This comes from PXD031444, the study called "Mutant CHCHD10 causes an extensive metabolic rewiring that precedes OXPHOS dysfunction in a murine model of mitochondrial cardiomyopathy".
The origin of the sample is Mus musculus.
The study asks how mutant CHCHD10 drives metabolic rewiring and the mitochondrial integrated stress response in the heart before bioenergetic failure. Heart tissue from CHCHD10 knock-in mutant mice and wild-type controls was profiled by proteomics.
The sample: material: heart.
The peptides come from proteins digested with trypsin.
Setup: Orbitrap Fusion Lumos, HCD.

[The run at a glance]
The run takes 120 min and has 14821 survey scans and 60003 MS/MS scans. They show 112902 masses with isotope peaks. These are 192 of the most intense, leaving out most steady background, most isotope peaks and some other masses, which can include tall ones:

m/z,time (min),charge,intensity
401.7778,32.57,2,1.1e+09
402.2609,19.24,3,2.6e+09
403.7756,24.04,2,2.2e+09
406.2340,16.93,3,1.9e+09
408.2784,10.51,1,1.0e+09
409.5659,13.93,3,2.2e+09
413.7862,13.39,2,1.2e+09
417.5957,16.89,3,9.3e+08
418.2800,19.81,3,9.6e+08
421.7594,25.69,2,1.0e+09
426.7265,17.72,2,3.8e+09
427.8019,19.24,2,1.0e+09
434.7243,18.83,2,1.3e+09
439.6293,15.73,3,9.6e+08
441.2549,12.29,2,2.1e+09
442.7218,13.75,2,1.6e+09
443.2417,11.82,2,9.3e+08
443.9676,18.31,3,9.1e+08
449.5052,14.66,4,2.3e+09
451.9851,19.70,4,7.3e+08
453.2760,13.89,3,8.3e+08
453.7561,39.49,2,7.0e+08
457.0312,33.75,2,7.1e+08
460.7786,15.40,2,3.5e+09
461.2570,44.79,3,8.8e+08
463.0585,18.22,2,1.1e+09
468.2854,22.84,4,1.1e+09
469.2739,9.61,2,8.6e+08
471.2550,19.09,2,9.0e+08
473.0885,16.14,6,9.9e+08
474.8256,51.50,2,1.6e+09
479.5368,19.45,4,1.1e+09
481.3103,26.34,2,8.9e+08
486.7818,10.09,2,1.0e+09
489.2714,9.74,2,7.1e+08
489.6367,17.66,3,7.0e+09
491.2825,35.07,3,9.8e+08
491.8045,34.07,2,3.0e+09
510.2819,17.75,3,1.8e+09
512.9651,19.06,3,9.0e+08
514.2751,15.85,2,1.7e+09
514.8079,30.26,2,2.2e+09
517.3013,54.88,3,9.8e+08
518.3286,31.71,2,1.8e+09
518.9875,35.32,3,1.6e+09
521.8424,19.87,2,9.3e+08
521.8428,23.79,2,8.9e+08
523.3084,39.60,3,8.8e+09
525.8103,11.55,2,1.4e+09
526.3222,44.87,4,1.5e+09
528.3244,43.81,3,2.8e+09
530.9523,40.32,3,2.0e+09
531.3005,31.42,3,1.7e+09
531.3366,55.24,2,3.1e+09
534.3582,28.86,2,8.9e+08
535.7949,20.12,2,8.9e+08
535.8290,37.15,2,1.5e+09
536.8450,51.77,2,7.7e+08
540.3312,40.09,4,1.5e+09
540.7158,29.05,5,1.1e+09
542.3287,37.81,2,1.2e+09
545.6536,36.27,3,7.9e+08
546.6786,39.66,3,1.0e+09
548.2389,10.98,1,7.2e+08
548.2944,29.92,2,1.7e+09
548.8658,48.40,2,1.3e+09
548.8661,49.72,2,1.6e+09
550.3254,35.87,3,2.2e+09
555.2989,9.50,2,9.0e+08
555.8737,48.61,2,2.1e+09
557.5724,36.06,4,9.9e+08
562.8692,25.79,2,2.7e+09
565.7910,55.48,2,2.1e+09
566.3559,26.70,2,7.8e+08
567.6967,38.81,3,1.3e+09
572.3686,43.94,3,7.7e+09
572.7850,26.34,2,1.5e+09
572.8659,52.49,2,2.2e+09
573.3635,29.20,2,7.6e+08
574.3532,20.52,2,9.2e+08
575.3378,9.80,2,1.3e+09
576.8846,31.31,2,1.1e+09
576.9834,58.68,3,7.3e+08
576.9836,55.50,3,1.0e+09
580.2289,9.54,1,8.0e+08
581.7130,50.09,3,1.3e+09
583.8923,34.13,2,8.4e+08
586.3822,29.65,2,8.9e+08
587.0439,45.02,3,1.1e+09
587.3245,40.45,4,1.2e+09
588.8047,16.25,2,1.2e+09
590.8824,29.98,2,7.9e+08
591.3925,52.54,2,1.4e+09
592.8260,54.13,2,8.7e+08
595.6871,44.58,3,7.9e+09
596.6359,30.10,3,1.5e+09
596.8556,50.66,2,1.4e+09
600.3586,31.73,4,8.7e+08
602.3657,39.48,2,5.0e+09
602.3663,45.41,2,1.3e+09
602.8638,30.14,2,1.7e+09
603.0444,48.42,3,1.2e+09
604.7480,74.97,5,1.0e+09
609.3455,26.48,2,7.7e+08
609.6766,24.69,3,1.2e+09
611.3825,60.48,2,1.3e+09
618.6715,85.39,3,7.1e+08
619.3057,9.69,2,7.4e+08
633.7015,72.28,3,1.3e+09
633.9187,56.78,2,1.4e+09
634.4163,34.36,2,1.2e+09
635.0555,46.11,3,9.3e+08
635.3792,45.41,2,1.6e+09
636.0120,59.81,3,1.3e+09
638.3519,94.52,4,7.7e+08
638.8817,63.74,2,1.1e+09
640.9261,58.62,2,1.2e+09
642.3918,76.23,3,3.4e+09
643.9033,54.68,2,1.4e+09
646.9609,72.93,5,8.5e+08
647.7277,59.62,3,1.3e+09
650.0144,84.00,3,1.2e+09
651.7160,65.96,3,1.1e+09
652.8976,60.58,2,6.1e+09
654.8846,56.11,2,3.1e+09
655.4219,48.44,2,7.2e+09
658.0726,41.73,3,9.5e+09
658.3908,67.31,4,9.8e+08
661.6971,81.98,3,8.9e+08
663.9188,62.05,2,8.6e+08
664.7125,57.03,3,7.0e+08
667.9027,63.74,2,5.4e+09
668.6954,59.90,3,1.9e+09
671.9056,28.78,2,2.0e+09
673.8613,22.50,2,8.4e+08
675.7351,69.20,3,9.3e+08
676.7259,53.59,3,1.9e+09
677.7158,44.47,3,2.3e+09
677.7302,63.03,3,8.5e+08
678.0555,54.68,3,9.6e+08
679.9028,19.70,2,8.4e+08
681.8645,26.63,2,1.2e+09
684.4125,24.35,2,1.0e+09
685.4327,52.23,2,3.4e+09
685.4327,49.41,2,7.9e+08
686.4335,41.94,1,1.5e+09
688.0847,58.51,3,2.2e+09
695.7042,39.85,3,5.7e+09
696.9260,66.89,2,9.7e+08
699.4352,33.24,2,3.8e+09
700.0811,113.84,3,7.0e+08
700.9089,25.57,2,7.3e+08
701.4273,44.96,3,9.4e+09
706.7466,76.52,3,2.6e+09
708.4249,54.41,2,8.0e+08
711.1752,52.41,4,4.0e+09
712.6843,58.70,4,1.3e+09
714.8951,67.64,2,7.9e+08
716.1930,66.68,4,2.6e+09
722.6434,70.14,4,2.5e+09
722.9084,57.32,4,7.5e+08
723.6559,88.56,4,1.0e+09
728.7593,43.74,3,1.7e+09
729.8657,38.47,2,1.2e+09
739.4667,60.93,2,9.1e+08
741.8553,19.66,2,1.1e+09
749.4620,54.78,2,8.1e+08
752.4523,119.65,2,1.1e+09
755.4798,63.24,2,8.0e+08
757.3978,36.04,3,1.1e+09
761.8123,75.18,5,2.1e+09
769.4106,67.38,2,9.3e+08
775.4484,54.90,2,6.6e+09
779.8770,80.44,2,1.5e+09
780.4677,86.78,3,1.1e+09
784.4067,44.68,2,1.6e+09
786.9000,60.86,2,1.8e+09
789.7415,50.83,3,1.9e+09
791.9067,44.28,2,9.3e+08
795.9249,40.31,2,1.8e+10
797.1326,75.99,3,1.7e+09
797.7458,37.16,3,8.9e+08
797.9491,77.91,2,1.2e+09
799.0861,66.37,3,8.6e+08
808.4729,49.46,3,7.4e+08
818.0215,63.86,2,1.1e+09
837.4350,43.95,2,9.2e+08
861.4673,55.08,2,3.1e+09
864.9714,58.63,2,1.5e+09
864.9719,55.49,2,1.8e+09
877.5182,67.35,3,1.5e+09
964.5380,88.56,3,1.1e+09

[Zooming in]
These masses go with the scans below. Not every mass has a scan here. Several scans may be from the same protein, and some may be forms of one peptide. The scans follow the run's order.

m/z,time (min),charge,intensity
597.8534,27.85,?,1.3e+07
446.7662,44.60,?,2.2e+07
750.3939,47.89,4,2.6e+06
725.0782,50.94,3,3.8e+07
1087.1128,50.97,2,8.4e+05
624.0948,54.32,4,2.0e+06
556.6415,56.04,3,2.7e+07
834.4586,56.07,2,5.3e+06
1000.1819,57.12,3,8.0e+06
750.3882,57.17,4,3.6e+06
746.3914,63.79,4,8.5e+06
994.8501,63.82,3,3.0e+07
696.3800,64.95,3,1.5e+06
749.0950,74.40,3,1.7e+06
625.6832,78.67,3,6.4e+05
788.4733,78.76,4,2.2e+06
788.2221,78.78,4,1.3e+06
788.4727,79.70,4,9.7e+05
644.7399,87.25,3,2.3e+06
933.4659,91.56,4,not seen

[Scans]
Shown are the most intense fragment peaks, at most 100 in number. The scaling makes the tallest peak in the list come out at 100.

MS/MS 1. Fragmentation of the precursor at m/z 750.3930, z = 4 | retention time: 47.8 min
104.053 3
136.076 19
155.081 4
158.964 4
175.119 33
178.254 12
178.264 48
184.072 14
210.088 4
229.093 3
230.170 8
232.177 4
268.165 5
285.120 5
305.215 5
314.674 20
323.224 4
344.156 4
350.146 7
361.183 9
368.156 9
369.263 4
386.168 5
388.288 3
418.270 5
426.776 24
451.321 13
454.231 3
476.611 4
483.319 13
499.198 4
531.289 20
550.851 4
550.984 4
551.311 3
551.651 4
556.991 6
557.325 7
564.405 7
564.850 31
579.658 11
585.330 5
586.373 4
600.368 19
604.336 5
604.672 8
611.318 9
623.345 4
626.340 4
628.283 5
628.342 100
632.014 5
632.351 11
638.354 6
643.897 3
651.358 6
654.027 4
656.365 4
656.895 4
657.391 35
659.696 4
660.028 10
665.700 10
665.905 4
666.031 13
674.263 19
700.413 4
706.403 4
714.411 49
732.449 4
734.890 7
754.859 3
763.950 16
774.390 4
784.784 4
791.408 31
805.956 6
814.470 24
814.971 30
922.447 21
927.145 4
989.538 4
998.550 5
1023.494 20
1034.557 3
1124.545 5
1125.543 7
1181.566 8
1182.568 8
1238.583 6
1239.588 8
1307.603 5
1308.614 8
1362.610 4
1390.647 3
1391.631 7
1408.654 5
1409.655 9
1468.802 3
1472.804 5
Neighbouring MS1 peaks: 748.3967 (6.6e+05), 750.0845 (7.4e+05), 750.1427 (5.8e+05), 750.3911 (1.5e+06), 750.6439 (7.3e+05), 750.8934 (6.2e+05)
Peak labels:
104.05	imm M
136.08	imm Y
155.08	internal PG
175.12	y1
229.09	internal NN
268.17	internal PGI
305.22	tag ion
314.67	y6^2
344.16	y3-17
361.18	y3
369.26	b1^2
426.78	b2^2
454.23	internal PGIAD
483.32	b3^2
531.29	y5
564.85	b4^2
600.37	b5^2
611.32	y6-17
628.34	y6
657.39	b6^2
714.41	b7^2
763.95	b8^2
791.41	y7
922.45	y8
1023.49	y9
1124.55	y10
1125.54	y10 iso1
1181.57	y11
1182.57	y11 iso1
1238.58	y12
1239.59	y12 iso1
1307.60	y13-18
1308.61	y13-18 iso1
1408.65	y14-64
1409.66	y14-64 iso1
Top hit: [TMTpro]-K[TMTpro]DLYANNVM[Oxidation]SGGTTMYPGIADR, probability 0.90
Source protein: Actin, alpha skeletal muscle (Acta1, P68134)

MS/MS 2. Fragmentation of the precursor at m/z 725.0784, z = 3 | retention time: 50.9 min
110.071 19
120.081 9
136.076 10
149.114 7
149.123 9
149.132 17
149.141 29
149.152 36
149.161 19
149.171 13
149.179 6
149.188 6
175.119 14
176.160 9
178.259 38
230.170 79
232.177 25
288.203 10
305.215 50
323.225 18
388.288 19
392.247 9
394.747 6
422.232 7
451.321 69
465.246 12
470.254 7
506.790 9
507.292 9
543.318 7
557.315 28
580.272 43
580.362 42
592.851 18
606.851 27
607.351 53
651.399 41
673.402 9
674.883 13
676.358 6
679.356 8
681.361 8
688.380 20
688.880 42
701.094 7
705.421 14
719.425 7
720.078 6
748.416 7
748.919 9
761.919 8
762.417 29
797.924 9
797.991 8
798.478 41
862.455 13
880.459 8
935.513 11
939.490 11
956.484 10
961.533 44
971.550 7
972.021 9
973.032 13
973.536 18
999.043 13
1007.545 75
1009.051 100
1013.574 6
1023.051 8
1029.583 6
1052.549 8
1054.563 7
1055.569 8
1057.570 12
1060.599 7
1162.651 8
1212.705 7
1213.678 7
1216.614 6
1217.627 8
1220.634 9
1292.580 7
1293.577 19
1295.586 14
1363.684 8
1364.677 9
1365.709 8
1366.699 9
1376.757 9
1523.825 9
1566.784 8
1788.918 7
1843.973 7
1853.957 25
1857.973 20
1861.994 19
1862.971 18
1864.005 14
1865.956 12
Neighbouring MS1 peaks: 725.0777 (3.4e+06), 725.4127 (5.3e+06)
Peak labels:
120.08	imm F
136.08	imm Y
305.22	tag ion
451.32	y1
465.25	b1
506.79	b3^2
507.29	b3^2 iso1
557.32	b4^2
580.27	b2
580.36	y2
606.85	b5^2
651.40	y3
688.38	b6^2
761.92	b7^2
798.48	y4
961.53	y5
1060.60	y6
1212.71	b5
Top hit: [TMTpro]-C[Carbamidomethyl]DK[TMTpro]TVYFAEK[TMTpro], probability 0.99
Source protein: Cysteine-rich protein 2 (Crip2, Q9DCT8)

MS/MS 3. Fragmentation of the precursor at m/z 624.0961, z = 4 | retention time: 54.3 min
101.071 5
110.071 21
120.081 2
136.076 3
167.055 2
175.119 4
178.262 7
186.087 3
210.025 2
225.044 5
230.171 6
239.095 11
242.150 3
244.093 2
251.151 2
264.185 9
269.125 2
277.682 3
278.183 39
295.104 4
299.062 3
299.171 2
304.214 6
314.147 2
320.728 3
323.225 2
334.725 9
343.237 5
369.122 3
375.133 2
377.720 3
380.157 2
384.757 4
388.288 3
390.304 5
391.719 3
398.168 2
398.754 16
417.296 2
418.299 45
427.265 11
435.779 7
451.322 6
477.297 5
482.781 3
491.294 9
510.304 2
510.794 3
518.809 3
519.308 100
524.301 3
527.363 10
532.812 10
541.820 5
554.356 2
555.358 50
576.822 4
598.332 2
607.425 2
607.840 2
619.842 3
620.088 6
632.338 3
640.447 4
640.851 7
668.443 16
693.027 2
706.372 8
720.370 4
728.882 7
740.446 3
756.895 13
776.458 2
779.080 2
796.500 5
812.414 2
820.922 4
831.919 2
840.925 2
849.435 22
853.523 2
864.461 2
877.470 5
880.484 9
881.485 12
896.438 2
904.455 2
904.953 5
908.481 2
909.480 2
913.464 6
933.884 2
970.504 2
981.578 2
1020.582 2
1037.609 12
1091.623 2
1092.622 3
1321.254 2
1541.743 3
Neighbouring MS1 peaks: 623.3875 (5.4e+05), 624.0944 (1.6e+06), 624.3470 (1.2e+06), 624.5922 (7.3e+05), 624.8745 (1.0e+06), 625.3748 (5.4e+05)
Peak labels:
101.07	imm Q
110.07	imm H
120.08	imm F
175.12	y1
186.09	internal QG
242.15	internal LQ
244.09	internal QD
251.15	internal HL
278.18	b2^2
299.17	internal LQG
304.21	y2^2
314.15	internal QGQ
334.73	b3^2
375.13	internal MQD
390.30	a1
398.75	b4^2
418.30	b1
427.27	b5^2
482.78	b6-17^2
491.29	b6^2
510.30	y6-18^2
510.79	y6-17^2
519.31	y6^2
527.36	a2
532.81	b7-18^2
541.82	b7^2
555.36	b2
576.82	y7^2
598.33	b8-18^2
607.43	y2
619.84	prec-17^4
620.09	prec-17^4 iso1
632.34	y8-17^2
640.45	a3
640.85	y8^2
668.44	b3
706.37	y9^2
720.37	b10-17^2
728.88	b10^2
756.90	y10^2
776.46	y4-17
796.50	b4
812.41	y11-17^2
820.92	y11^2
840.93	y12-17^2
849.44	y12^2
853.52	b5
904.46	y13-18^2
904.95	y13-17^2
913.46	y13^2
981.58	b6
1020.58	y6-17
1037.61	y6
Top hit: [TMTpro]-LHLQGQTMQDPFGEK[TMTpro]R, probability 0.99
Source protein: Ubiquitin-conjugating enzyme E2 Z (Ube2z, Q3UE37)

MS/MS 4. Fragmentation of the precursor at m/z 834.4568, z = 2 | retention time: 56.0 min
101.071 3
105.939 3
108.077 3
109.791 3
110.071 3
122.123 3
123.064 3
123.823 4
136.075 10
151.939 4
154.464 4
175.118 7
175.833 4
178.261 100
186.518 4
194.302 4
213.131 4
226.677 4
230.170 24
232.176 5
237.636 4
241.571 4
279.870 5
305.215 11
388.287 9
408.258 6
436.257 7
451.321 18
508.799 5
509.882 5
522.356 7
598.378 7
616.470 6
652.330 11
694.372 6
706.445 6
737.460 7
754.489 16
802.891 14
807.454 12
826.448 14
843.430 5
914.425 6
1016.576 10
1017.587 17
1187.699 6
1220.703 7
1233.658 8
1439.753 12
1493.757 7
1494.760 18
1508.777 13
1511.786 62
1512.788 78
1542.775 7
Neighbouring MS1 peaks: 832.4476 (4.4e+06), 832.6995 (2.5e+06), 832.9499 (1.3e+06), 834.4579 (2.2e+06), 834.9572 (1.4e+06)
Peak labels:
305.22	tag ion
408.26	a1
436.26	b1
451.32	y1
508.80	y5^2
652.33	b3
737.46	y3-17
754.49	y3
914.43	b5
1016.58	y5
Top hit: [TMTpro]-MTDFDRFK[TMTpro], probability 0.90
Source protein: Large ribosomal subunit protein eL14 (Rpl14, Q9CR57)

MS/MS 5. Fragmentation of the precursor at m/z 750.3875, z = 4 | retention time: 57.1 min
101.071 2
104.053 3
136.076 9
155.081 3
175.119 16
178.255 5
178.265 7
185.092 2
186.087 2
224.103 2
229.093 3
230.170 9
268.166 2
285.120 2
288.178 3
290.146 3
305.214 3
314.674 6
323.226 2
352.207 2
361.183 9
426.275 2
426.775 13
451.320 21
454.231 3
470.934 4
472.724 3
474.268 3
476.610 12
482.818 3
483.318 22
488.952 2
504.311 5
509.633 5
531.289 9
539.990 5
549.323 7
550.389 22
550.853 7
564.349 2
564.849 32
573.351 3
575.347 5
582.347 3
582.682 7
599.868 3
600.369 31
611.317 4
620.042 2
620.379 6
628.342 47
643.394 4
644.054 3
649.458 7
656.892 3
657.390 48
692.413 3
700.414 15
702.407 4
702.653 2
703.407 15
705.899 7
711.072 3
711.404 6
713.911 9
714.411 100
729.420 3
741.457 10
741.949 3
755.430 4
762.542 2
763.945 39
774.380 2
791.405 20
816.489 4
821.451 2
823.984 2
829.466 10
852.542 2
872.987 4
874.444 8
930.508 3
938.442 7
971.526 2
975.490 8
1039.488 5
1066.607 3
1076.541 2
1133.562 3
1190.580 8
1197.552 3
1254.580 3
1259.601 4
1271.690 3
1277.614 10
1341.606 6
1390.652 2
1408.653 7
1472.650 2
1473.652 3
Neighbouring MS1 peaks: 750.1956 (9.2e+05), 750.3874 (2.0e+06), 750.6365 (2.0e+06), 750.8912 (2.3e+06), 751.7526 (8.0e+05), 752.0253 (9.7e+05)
Same precursor as scan 1, but 9 min later. A modification may sit on another residue here, which would move the fragments between the two sites. Shared peaks include scan 1's b7^2, b8^2, y1, y3, y5, y6, y6^2 and y7.
Peak labels:
104.05	imm M
136.08	imm Y
155.08	internal PG
175.12	y1
186.09	internal AN
229.09	internal NN
268.17	internal PGI
290.15	y2
305.21	tag ion
314.67	y6^2
361.18	y3
426.78	b2^2
454.23	internal PGIAD
474.27	y4
483.32	b3^2
531.29	y5
564.85	b4^2
600.37	b5^2
611.32	y6-17
628.34	y6
657.39	b6^2
705.90	b7-17^2
714.41	b7^2
755.43	b8-17^2
763.95	b8^2
774.38	y7-17
791.41	y7
829.47	b9^2
852.54	b2
872.99	b10^2
874.44	y8-64
938.44	y8
971.53	b13-18^2
975.49	y9-64
1039.49	y9
1076.54	y10-64
1133.56	y11-64
1190.58	y12-64
1197.55	y11
1254.58	y12
1277.61	y13-64
1341.61	y13
1408.65	y14-64
1472.65	y14
1473.65	y14 iso1
Top hit: [TMTpro]-K[TMTpro]DLYANNVMSGGTTM[Oxidation]YPGIADR, probability 0.99
Source protein: Actin, alpha skeletal muscle (Acta1, P68134)

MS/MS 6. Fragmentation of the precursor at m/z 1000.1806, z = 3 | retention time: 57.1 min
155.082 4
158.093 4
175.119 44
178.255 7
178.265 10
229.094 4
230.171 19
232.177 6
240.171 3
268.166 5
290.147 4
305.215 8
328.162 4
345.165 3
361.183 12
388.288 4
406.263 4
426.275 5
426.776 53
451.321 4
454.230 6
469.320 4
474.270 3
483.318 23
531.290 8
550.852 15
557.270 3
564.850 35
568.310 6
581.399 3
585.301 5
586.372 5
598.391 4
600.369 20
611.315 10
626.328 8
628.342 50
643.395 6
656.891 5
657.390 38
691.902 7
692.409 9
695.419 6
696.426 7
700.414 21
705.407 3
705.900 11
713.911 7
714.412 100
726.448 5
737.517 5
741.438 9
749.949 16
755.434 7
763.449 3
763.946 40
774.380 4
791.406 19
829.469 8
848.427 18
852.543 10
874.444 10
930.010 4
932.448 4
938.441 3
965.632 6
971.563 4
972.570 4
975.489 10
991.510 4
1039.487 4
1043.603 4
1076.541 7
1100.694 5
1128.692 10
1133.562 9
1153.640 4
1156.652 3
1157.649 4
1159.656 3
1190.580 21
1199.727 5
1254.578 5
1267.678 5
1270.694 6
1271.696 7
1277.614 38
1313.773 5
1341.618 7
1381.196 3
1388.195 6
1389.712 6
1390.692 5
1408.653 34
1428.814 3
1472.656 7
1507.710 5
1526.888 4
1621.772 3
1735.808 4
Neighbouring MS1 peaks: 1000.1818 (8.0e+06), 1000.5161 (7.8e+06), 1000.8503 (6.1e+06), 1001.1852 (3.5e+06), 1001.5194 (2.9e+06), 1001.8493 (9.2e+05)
The same neutral mass as scan 5, at another charge and at about the same time. Shared peaks include that scan's y5, y6, y7, y8, y9, y12, y13 and y14.
Peak labels:
155.08	internal PG
158.09	y1-17
175.12	y1
229.09	internal NN
268.17	internal PGI
290.15	y2
305.22	tag ion
328.16	internal NNV
361.18	y3
426.78	b2^2
454.23	internal PGIAD
474.27	y4
483.32	b3^2
531.29	y5
564.85	b4^2
600.37	b5^2
611.32	y6-17
628.34	y6
657.39	b6^2
705.41	b7-18^2
705.90	b7-17^2
714.41	b7^2
737.52	b1
755.43	b8-17^2
763.95	b8^2
774.38	y7-17
791.41	y7
829.47	b9^2
852.54	b2
874.44	y8-64
930.01	b12^2
938.44	y8
965.63	b3
975.49	y9-64
1039.49	y9
1076.54	y10-64
1100.69	a4
1128.69	b4
1133.56	y11-64
1190.58	y12-64
1199.73	b5
1254.58	y12
1277.61	y13-64
1313.77	b6
1341.62	y13
1408.65	y14-64
1472.66	y14
1526.89	b8
1621.77	y16-64
1735.81	y17-64
Top hit: [TMTpro]-K[TMTpro]DLYANNVMSGGTTM[Oxidation]YPGIADR, probability 0.99
Source protein: Actin, alpha skeletal muscle (Acta1, P68134)

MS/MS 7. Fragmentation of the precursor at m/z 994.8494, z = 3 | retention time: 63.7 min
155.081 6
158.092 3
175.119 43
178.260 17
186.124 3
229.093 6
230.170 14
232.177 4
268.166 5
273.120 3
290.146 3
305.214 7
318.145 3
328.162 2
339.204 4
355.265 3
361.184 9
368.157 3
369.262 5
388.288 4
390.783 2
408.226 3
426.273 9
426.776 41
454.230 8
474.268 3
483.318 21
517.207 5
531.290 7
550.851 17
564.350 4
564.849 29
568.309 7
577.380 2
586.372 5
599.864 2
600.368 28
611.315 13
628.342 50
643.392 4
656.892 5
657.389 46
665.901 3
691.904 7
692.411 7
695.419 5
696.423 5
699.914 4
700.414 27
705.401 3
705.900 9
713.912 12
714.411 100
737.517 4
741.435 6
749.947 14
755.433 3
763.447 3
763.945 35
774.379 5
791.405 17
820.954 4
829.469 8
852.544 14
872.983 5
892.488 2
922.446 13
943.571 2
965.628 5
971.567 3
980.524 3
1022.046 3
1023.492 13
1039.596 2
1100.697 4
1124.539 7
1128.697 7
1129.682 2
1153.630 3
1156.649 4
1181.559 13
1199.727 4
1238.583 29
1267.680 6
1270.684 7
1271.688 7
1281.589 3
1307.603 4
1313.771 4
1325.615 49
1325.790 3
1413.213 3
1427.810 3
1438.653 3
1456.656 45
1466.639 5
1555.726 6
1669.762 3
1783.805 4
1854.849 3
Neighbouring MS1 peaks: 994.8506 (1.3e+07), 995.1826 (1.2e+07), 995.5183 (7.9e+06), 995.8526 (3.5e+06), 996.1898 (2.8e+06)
Compared with scan 6, this peptide measures about 15.99 Da lighter. The peaks in common include scan 6's b9^2, y1, y2, y3, y4, y5, y6 and y7. Moved by the same mass: scan 6's y8 to 922.45, y9 to 1023.49, y12 to 1238.58, y13 to 1325.62, y14 to 1456.66.
Peak labels:
155.08	internal PG
158.09	y1-17
175.12	y1
229.09	internal NN
268.17	internal PGI
273.12	y2-17
290.15	y2
305.21	tag ion
318.15	internal YPG
328.16	internal NNV
339.20	internal PGIA
361.18	y3
369.26	b1^2
426.78	b2^2
454.23	internal PGIAD
474.27	y4
483.32	b3^2
531.29	y5
564.85	b4^2
600.37	b5^2
611.32	y6-17
628.34	y6
657.39	b6^2
705.40	b7-18^2
705.90	b7-17^2
714.41	b7^2
737.52	b1
755.43	b8-17^2
763.95	b8^2
774.38	y7-17
791.41	y7
820.95	b9-17^2
829.47	b9^2
852.54	b2
872.98	b10^2
892.49	b11-18^2
922.45	y8
965.63	b3
980.52	b13^2
1022.05	b14-18^2
1023.49	y9
1100.70	a4
1124.54	y10
1128.70	b4
1181.56	y11
1199.73	b5
1238.58	y12
1307.60	y13-18
1313.77	b6
1325.62	y13
1427.81	b7
1438.65	y14-18
1456.66	y14
1555.73	y15
1669.76	y16
1783.81	y17
1854.85	y18
Top hit: [TMTpro]-K[TMTpro]DLYANNVMSGGTTMYPGIADR, probability 0.99
Source protein: Actin, alpha skeletal muscle (Acta1, P68134)

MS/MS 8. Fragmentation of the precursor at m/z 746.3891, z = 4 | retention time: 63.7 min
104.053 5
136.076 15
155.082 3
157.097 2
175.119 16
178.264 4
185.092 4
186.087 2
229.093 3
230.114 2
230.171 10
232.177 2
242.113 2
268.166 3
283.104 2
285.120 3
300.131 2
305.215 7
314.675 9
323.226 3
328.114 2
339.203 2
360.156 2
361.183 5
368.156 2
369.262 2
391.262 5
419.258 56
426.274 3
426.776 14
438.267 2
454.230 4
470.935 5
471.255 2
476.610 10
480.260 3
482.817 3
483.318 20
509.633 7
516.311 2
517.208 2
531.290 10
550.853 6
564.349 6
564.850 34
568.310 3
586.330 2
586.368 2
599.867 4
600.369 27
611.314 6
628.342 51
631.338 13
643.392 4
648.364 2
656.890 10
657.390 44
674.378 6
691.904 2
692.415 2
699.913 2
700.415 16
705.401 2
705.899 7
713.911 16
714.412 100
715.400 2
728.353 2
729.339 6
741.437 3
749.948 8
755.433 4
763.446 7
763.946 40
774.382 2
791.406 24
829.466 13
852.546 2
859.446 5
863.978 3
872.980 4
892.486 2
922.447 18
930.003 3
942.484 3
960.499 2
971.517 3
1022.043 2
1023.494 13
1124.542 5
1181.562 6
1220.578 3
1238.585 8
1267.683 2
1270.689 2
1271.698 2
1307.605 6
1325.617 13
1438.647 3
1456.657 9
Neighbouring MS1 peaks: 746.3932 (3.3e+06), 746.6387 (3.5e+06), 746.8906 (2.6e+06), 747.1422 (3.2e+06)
Same neutral mass as scan 7, at another charge and at about the same time. The peaks in common include scan 7's y7, y8, y9, y10, y11, y12, y13 and y14.
Peak labels:
104.05	imm M
136.08	imm Y
155.08	internal PG
175.12	y1
186.09	internal AN
229.09	internal NN
268.17	internal PGI
300.13	internal ANN
305.22	tag ion
314.68	y6^2
339.20	internal PGIA
361.18	y3
369.26	b1^2
426.78	b2^2
454.23	internal PGIAD
483.32	b3^2
531.29	y5
564.85	b4^2
600.37	b5^2
611.31	y6-17
628.34	y6
657.39	b6^2
705.40	b7-18^2
705.90	b7-17^2
714.41	b7^2
755.43	b8-17^2
763.95	b8^2
774.38	y7-17
791.41	y7
829.47	b9^2
852.55	b2
863.98	b10-18^2
872.98	b10^2
892.49	b11-18^2
922.45	y8
930.00	b12^2
971.52	b13-18^2
1022.04	b14-18^2
1023.49	y9
1124.54	y10
1181.56	y11
1220.58	y12-18
1238.59	y12
1307.61	y13-18
1325.62	y13
1438.65	y14-18
1456.66	y14
Top hit: [TMTpro]-K[TMTpro]DLYANNVMSGGTTMYPGIADR, probability 0.99
Source protein: Actin, alpha skeletal muscle (Acta1, P68134)

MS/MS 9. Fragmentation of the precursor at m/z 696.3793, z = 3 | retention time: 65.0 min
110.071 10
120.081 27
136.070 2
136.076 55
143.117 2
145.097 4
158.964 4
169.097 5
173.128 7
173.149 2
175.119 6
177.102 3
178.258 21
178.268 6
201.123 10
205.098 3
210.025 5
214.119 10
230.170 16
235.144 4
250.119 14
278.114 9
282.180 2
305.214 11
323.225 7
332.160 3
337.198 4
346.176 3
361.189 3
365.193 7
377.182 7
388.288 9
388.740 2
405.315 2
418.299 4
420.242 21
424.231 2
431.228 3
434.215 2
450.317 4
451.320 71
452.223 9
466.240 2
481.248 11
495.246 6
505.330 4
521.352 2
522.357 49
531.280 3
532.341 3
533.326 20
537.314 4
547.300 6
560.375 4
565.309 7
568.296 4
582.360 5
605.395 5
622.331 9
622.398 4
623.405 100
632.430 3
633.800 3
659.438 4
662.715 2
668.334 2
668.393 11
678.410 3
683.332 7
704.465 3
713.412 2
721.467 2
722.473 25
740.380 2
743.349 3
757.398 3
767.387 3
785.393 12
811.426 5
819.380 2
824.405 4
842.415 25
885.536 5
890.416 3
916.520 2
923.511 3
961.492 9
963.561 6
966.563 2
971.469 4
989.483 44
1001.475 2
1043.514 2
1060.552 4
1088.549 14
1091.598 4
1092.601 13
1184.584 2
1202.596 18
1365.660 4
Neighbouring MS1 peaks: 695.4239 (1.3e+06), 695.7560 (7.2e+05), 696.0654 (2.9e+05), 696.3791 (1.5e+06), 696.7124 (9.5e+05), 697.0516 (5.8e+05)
Peak labels:
110.07	imm H
120.08	imm F
136.08	imm Y
143.12	a2
173.13	internal SL-28
177.10	internal GF-28
201.12	internal SL
205.10	internal GF
214.12	internal VN
250.12	internal NY-28
278.11	internal NY
305.21	tag ion
337.20	a4
361.19	internal FVN
365.19	b4
377.18	internal VNY
424.23	a5
434.22	b5-18
451.32	y1
452.22	b5
495.25	b10^2
505.33	y2-17
522.36	y2
537.31	a6
547.30	b6-18
565.31	b6
605.40	y3-18
622.33	b7
623.41	y3
683.33	b13^2
704.47	y4-18
722.47	y4
757.40	a8
767.39	b8-18
785.39	b8
824.41	b9-18
842.42	b9
885.54	y5
961.49	a10
971.47	b10-18
989.48	b10
1060.55	a11
1088.55	b11
1184.58	b12-18
1202.60	b12
1365.66	b13
Top hit: VAGHSLGYGFVNYVTAK[TMTpro], probability 0.99
Source protein: ELAV-like protein 1 (Elavl1, P70372)

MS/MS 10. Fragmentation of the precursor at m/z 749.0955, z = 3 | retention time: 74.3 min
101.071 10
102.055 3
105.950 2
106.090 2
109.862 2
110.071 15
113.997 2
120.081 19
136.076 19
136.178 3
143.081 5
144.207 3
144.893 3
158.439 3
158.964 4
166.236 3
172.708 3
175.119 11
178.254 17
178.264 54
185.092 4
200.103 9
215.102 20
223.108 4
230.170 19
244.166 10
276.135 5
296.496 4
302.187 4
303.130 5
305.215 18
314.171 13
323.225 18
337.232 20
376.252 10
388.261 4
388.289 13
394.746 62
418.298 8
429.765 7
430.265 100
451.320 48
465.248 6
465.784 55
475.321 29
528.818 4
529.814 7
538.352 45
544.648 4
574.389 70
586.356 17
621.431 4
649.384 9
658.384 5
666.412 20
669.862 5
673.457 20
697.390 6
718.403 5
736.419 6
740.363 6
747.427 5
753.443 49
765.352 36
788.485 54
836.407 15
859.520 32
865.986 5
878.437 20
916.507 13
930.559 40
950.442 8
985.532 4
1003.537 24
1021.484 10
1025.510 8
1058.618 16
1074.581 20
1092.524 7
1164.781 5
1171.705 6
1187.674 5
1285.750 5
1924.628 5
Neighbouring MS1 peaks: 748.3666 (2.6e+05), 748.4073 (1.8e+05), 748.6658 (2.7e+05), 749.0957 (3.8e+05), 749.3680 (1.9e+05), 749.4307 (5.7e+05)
Peak labels:
101.07	imm Q
136.08	imm Y
143.08	internal AA
200.10	internal AQ
215.10	internal VN[Deamidated]
303.13	internal SQS
305.22	tag ion
314.17	internal VVN[Deamidated]
376.25	b1
451.32	y1
475.32	b2
538.35	y2
574.39	b3
649.38	y3-17
666.41	y3
673.46	b4
736.42	y4-17
753.44	y4
788.49	b5
859.52	b6
916.51	y5
930.56	b7
985.53	y6-18
1003.54	y6
1058.62	b8
1074.58	y7
1171.71	b9
Top hit: [TMTpro]-AVVVN[Deamidated]AAQLASYSQSK[TMTpro], probability 0.99
Source protein: Mitochondrial 2-oxoglutarate/malate carrier protein (Slc25a11, Q9CR62)

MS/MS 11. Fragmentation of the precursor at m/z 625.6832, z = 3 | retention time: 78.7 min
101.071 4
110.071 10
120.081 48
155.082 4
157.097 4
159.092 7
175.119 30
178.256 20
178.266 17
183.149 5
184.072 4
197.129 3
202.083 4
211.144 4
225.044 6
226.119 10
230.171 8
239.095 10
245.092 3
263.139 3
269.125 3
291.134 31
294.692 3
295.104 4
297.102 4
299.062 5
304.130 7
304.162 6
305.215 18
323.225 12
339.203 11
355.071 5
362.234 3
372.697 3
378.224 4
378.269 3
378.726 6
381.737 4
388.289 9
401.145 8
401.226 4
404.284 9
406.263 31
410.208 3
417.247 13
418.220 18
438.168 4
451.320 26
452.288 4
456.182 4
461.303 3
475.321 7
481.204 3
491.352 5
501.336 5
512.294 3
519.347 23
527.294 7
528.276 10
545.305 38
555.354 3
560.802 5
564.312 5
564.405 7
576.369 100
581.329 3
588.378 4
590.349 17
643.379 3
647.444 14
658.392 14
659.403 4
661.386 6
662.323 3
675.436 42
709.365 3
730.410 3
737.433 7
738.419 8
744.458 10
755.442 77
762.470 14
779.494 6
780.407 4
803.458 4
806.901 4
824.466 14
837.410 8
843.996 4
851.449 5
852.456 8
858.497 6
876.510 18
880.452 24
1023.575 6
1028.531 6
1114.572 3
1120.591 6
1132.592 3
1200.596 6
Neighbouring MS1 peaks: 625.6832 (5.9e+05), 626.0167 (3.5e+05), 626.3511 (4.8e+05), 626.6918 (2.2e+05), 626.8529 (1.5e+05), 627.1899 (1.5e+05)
Peak labels:
101.07	imm Q
120.08	imm F
157.10	internal GV
175.12	y1
183.15	internal PL-28
184.07	internal SN-18
202.08	internal SN
211.14	internal PL
245.09	internal FN[Ammonia-loss]
304.16	y2
305.22	tag ion
339.20	internal PLQ
378.22	y6^2
378.27	a1
406.26	b1
417.25	y3
418.22	y7-17^2
452.29	internal PLQI
491.35	a2
501.34	b2-18
519.35	b2
527.29	y4-18
528.28	y4-17
545.31	y4
576.37	b3
581.33	internal PLQIE
647.44	a4
658.39	y5
675.44	b4
737.43	y6-18
738.42	y6-17
744.46	b5-18
755.44	y6
762.47	b5
852.46	y7
858.50	b6-18
876.51	b6
1023.58	b7
1120.59	b8
1200.60	y10
Top hit: [TMTpro]-TIGVSNFN[Ammonia-loss]PLQIER, probability 0.90
Source protein: Aldo-keto reductase family 1 member B1 (Akr1b1, P45376)

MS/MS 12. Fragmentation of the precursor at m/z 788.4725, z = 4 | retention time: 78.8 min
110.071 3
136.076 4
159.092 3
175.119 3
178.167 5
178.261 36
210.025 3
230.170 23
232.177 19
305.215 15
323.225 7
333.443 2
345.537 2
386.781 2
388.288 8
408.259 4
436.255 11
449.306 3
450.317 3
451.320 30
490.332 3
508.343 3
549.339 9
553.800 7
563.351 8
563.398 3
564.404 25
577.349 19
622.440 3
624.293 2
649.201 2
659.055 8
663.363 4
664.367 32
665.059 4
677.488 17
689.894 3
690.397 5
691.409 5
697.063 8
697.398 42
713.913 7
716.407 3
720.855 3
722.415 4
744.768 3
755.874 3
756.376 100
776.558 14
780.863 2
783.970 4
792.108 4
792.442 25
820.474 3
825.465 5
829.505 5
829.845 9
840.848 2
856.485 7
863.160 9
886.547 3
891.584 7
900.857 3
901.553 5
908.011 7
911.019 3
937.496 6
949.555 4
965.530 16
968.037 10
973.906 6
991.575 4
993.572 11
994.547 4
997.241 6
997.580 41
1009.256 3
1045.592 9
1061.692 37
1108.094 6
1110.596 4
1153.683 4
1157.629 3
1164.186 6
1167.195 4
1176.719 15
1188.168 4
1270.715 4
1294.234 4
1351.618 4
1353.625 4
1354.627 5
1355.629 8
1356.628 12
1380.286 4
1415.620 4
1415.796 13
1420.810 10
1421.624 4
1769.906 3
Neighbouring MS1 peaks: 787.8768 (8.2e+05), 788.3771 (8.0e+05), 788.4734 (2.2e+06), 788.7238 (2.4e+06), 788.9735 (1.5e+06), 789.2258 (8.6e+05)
Peak labels:
136.08	imm Y
305.22	tag ion
408.26	a1
436.26	b1
451.32	y1
549.34	b2
564.40	y2
577.35	b5^2
659.06	b9^3
664.37	b3
677.49	y3
690.40	b7^2
697.40	b10^3
716.41	b11^3
776.56	y4
783.97	prec-18^4
792.44	b13^3
825.47	b14^3
829.85	y14^3
863.16	b15^3
886.55	y10^2
891.58	y5
900.86	b16^3
937.50	internal PEYK[TMTpro]N[Deamidated]
1045.59	b10^2
1061.69	y7
1153.68	b5
1176.72	y8
1188.17	b13^2
1294.23	b15^2
Top hit: [TMTpro]-MIDGK[TMTpro]PEYK[TMTpro]N[Deamidated]GLDVLLK[TMTpro], probability 0.99
Source protein: Mitochondrial 2-oxoglutarate/malate carrier protein (Slc25a11, Q9CR62)

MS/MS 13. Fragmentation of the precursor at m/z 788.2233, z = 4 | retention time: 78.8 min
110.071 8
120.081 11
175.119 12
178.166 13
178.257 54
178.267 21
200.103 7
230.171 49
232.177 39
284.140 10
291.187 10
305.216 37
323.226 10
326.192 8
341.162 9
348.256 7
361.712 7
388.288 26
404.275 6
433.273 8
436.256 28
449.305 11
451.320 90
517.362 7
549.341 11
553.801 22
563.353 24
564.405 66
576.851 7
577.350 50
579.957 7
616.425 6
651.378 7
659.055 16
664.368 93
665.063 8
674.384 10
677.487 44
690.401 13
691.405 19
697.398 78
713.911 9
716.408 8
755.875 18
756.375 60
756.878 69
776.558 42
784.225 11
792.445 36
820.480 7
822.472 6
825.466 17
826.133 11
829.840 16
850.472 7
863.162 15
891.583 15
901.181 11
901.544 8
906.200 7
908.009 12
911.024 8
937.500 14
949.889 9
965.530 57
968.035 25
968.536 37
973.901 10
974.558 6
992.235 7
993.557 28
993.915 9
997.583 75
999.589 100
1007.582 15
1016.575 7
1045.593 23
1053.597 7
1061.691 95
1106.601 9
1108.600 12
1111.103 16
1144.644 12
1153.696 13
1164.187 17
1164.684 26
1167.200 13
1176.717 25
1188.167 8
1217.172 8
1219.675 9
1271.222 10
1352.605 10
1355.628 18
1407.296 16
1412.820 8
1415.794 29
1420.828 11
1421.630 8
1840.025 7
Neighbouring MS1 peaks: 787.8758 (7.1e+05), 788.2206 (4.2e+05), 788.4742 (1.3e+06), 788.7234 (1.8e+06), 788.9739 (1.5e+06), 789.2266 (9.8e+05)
Compared with scan 12, the neutral mass is about 1.00 Da lighter. Recurring here: scan 12's b7^2, b9^3, y1, y2, y3, y4, y5 and y7.
Peak labels:
305.22	tag ion
436.26	b1
451.32	y1
549.34	b2
564.41	y2
577.35	b5^2
659.06	b9^3
664.37	b3
677.49	y3
690.40	b7^2
776.56	y4
822.47	internal K[TMTpro]PEY
891.58	y5
1061.69	y7
1153.70	b5
Top hit: [TMTpro]-MIDGK[TMTpro]PEYK[TMTpro]NGLDVLLK[TMTpro], probability 0.99
Source protein: Mitochondrial 2-oxoglutarate/malate carrier protein (Slc25a11, Q9CR62)

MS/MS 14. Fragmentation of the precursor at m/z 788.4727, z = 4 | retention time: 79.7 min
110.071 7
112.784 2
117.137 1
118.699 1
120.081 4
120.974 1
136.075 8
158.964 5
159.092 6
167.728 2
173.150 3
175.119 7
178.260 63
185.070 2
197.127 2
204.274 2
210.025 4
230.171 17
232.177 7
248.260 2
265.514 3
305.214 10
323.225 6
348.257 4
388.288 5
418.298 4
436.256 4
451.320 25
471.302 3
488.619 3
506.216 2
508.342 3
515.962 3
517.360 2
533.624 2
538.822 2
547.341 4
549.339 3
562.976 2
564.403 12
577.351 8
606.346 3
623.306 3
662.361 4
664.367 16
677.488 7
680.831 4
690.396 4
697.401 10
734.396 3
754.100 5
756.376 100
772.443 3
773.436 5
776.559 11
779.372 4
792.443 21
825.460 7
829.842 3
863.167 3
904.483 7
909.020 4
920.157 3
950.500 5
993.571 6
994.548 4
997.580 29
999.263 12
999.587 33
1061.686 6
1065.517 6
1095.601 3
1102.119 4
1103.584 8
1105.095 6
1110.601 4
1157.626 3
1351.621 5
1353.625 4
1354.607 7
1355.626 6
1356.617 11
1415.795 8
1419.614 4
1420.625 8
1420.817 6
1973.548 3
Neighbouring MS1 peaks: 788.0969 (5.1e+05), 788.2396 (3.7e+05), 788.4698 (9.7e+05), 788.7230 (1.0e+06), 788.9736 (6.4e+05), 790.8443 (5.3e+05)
Same precursor as scan 12. Recurring here: that scan's b14^3, b15^3, y1, y2, y3, y4, y7 and y14^3.
Peak labels:
136.08	imm Y
305.21	tag ion
436.26	b1
451.32	y1
549.34	b2
564.40	y2
577.35	b5^2
664.37	b3
677.49	y3
690.40	b7^2
697.40	b10^3
754.10	b12^3
776.56	y4
792.44	b13^3
825.46	b14^3
829.84	y14^3
863.17	b15^3
999.59	y12^2
1061.69	y7
Top hit: [TMTpro]-MIDGK[TMTpro]PEYK[TMTpro]N[Deamidated]GLDVLLK[TMTpro], probability 0.95
Source protein: Mitochondrial 2-oxoglutarate/malate carrier protein (Slc25a11, Q9CR62)

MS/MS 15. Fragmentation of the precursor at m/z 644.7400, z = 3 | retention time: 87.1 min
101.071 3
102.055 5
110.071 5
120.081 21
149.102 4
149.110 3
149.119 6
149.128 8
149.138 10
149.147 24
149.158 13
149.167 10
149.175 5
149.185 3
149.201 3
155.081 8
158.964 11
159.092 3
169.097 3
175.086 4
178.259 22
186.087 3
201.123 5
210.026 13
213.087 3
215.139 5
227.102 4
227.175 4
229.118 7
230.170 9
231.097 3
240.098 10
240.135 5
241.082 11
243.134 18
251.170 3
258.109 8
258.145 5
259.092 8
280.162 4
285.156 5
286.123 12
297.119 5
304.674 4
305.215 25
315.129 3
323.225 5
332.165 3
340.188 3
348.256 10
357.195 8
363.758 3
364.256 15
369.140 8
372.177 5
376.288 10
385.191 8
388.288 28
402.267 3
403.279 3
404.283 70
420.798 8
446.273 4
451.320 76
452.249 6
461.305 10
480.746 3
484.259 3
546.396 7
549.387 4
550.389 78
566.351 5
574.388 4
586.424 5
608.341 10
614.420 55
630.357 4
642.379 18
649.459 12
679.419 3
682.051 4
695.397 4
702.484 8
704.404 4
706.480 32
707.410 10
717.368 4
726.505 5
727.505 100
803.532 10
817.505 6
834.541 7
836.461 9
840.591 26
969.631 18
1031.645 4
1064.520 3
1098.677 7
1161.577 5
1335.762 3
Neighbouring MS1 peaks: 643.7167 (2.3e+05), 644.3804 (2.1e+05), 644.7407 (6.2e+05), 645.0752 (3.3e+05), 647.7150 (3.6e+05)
Peak labels:
101.07	imm Q
102.06	imm E
186.09	internal QG
215.14	internal LE-28
227.18	internal LL
231.10	internal EE-28
240.10	internal EQ-18
241.08	internal EE-18
243.13	internal LE
258.11	internal EQ
259.09	internal EE
285.16	internal QGV
297.12	internal EQG-18
305.22	tag ion
315.13	internal EQG
372.18	internal LEE
376.29	a1
404.28	b1
451.32	y1
550.39	y2
586.42	a3
614.42	b3
649.46	y3
695.40	internal PLLLEE
706.48	y4
727.51	b4
817.51	y5-17
834.54	y5
840.59	b5
969.63	b6
1098.68	b7
Top hit: [TMTpro]-VPLLLEEQGVVK[TMTpro], probability 0.99
Source protein: CTP synthase 2 (Ctps2, P70303)

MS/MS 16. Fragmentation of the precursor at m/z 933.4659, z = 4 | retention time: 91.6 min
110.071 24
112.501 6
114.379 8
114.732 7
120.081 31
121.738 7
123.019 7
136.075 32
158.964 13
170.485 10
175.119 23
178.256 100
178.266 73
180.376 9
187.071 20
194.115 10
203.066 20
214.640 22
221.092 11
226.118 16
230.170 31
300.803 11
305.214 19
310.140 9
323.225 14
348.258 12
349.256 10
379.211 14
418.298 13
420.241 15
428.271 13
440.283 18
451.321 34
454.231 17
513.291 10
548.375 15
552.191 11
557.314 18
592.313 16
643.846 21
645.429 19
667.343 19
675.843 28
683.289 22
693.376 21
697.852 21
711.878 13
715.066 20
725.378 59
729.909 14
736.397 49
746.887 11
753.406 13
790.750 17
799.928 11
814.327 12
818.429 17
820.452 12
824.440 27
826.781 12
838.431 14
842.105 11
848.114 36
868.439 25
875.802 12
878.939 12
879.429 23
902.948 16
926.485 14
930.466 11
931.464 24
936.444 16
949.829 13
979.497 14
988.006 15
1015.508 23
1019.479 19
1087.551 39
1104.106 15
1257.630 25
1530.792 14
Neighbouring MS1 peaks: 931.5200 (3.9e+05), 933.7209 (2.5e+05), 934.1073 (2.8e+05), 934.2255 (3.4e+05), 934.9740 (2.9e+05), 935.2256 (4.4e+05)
Peak labels:
110.07	imm H
120.08	imm F
136.08	imm Y
175.12	y1
214.64	y3^2
305.21	tag ion
310.14	internal PPD
420.24	b1
428.27	y3
557.31	y4
592.31	y10^2
697.85	b9^2
725.38	y20^3
746.89	y13^2
753.41	b4
868.44	b5
878.94	b12^2
902.95	y16^2
931.46	y17^2
979.50	y18-17^2
988.01	y18^2
1015.51	b6
1087.55	y20^2
1257.63	b8
Top hit: [TMTpro]-DYLGDFIEHYAQLGPSQPPDLAQAQDEPRR, probability 0.99
Source protein: Transcriptional activator protein Pur-alpha (Pura, P42669)

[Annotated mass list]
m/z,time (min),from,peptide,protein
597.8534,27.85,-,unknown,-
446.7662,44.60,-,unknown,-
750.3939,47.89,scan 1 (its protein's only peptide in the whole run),[TMTpro]-K[TMTpro]DLYANNVM[Oxidation]SGGTTMYPGIADR,Acta1 (rests on one peptide)
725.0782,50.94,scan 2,[TMTpro]-C[Carbamidomethyl]DK[TMTpro]TVYFAEK[TMTpro],Crip2
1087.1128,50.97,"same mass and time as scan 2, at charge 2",[TMTpro]-C[Carbamidomethyl]DK[TMTpro]TVYFAEK[TMTpro],Crip2
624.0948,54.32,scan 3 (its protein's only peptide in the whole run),[TMTpro]-LHLQGQTMQDPFGEK[TMTpro]R,Ube2z (rests on one peptide)
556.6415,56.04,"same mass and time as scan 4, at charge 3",[TMTpro]-MTDFDRFK[TMTpro],Rpl14
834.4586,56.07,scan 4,[TMTpro]-MTDFDRFK[TMTpro],Rpl14
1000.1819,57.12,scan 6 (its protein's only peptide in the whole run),[TMTpro]-K[TMTpro]DLYANNVMSGGTTM[Oxidation]YPGIADR,Acta1 (rests on one peptide)
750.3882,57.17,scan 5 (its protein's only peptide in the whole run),[TMTpro]-K[TMTpro]DLYANNVMSGGTTM[Oxidation]YPGIADR,Acta1 (rests on one peptide)
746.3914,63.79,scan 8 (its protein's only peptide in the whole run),[TMTpro]-K[TMTpro]DLYANNVMSGGTTMYPGIADR,Acta1 (rests on one peptide)
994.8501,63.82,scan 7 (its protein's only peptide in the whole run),[TMTpro]-K[TMTpro]DLYANNVMSGGTTMYPGIADR,Acta1 (rests on one peptide)
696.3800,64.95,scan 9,VAGHSLGYGFVNYVTAK[TMTpro],Elavl1
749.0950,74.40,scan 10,[TMTpro]-AVVVN[Deamidated]AAQLASYSQSK[TMTpro],Slc25a11
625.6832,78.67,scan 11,[TMTpro]-TIGVSNFN[Ammonia-loss]PLQIER,Akr1b1
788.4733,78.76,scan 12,[TMTpro]-MIDGK[TMTpro]PEYK[TMTpro]N[Deamidated]GLDVLLK[TMTpro],Slc25a11
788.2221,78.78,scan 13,[TMTpro]-MIDGK[TMTpro]PEYK[TMTpro]NGLDVLLK[TMTpro],Slc25a11
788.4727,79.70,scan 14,[TMTpro]-MIDGK[TMTpro]PEYK[TMTpro]N[Deamidated]GLDVLLK[TMTpro],Slc25a11
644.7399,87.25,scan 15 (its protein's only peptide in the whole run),[TMTpro]-VPLLLEEQGVVK[TMTpro],Ctps2 (rests on one peptide)
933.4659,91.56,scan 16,[TMTpro]-DYLGDFIEHYAQLGPSQPPDLAQAQDEPRR,Pura

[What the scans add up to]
- Scans 10, 12, 13 and 14: 2 peptides of Mitochondrial 2-oxoglutarate/malate carrier protein (Slc25a11, Q9CR62). These scans cover residues 191-206 and 252-268 of its 314 residues.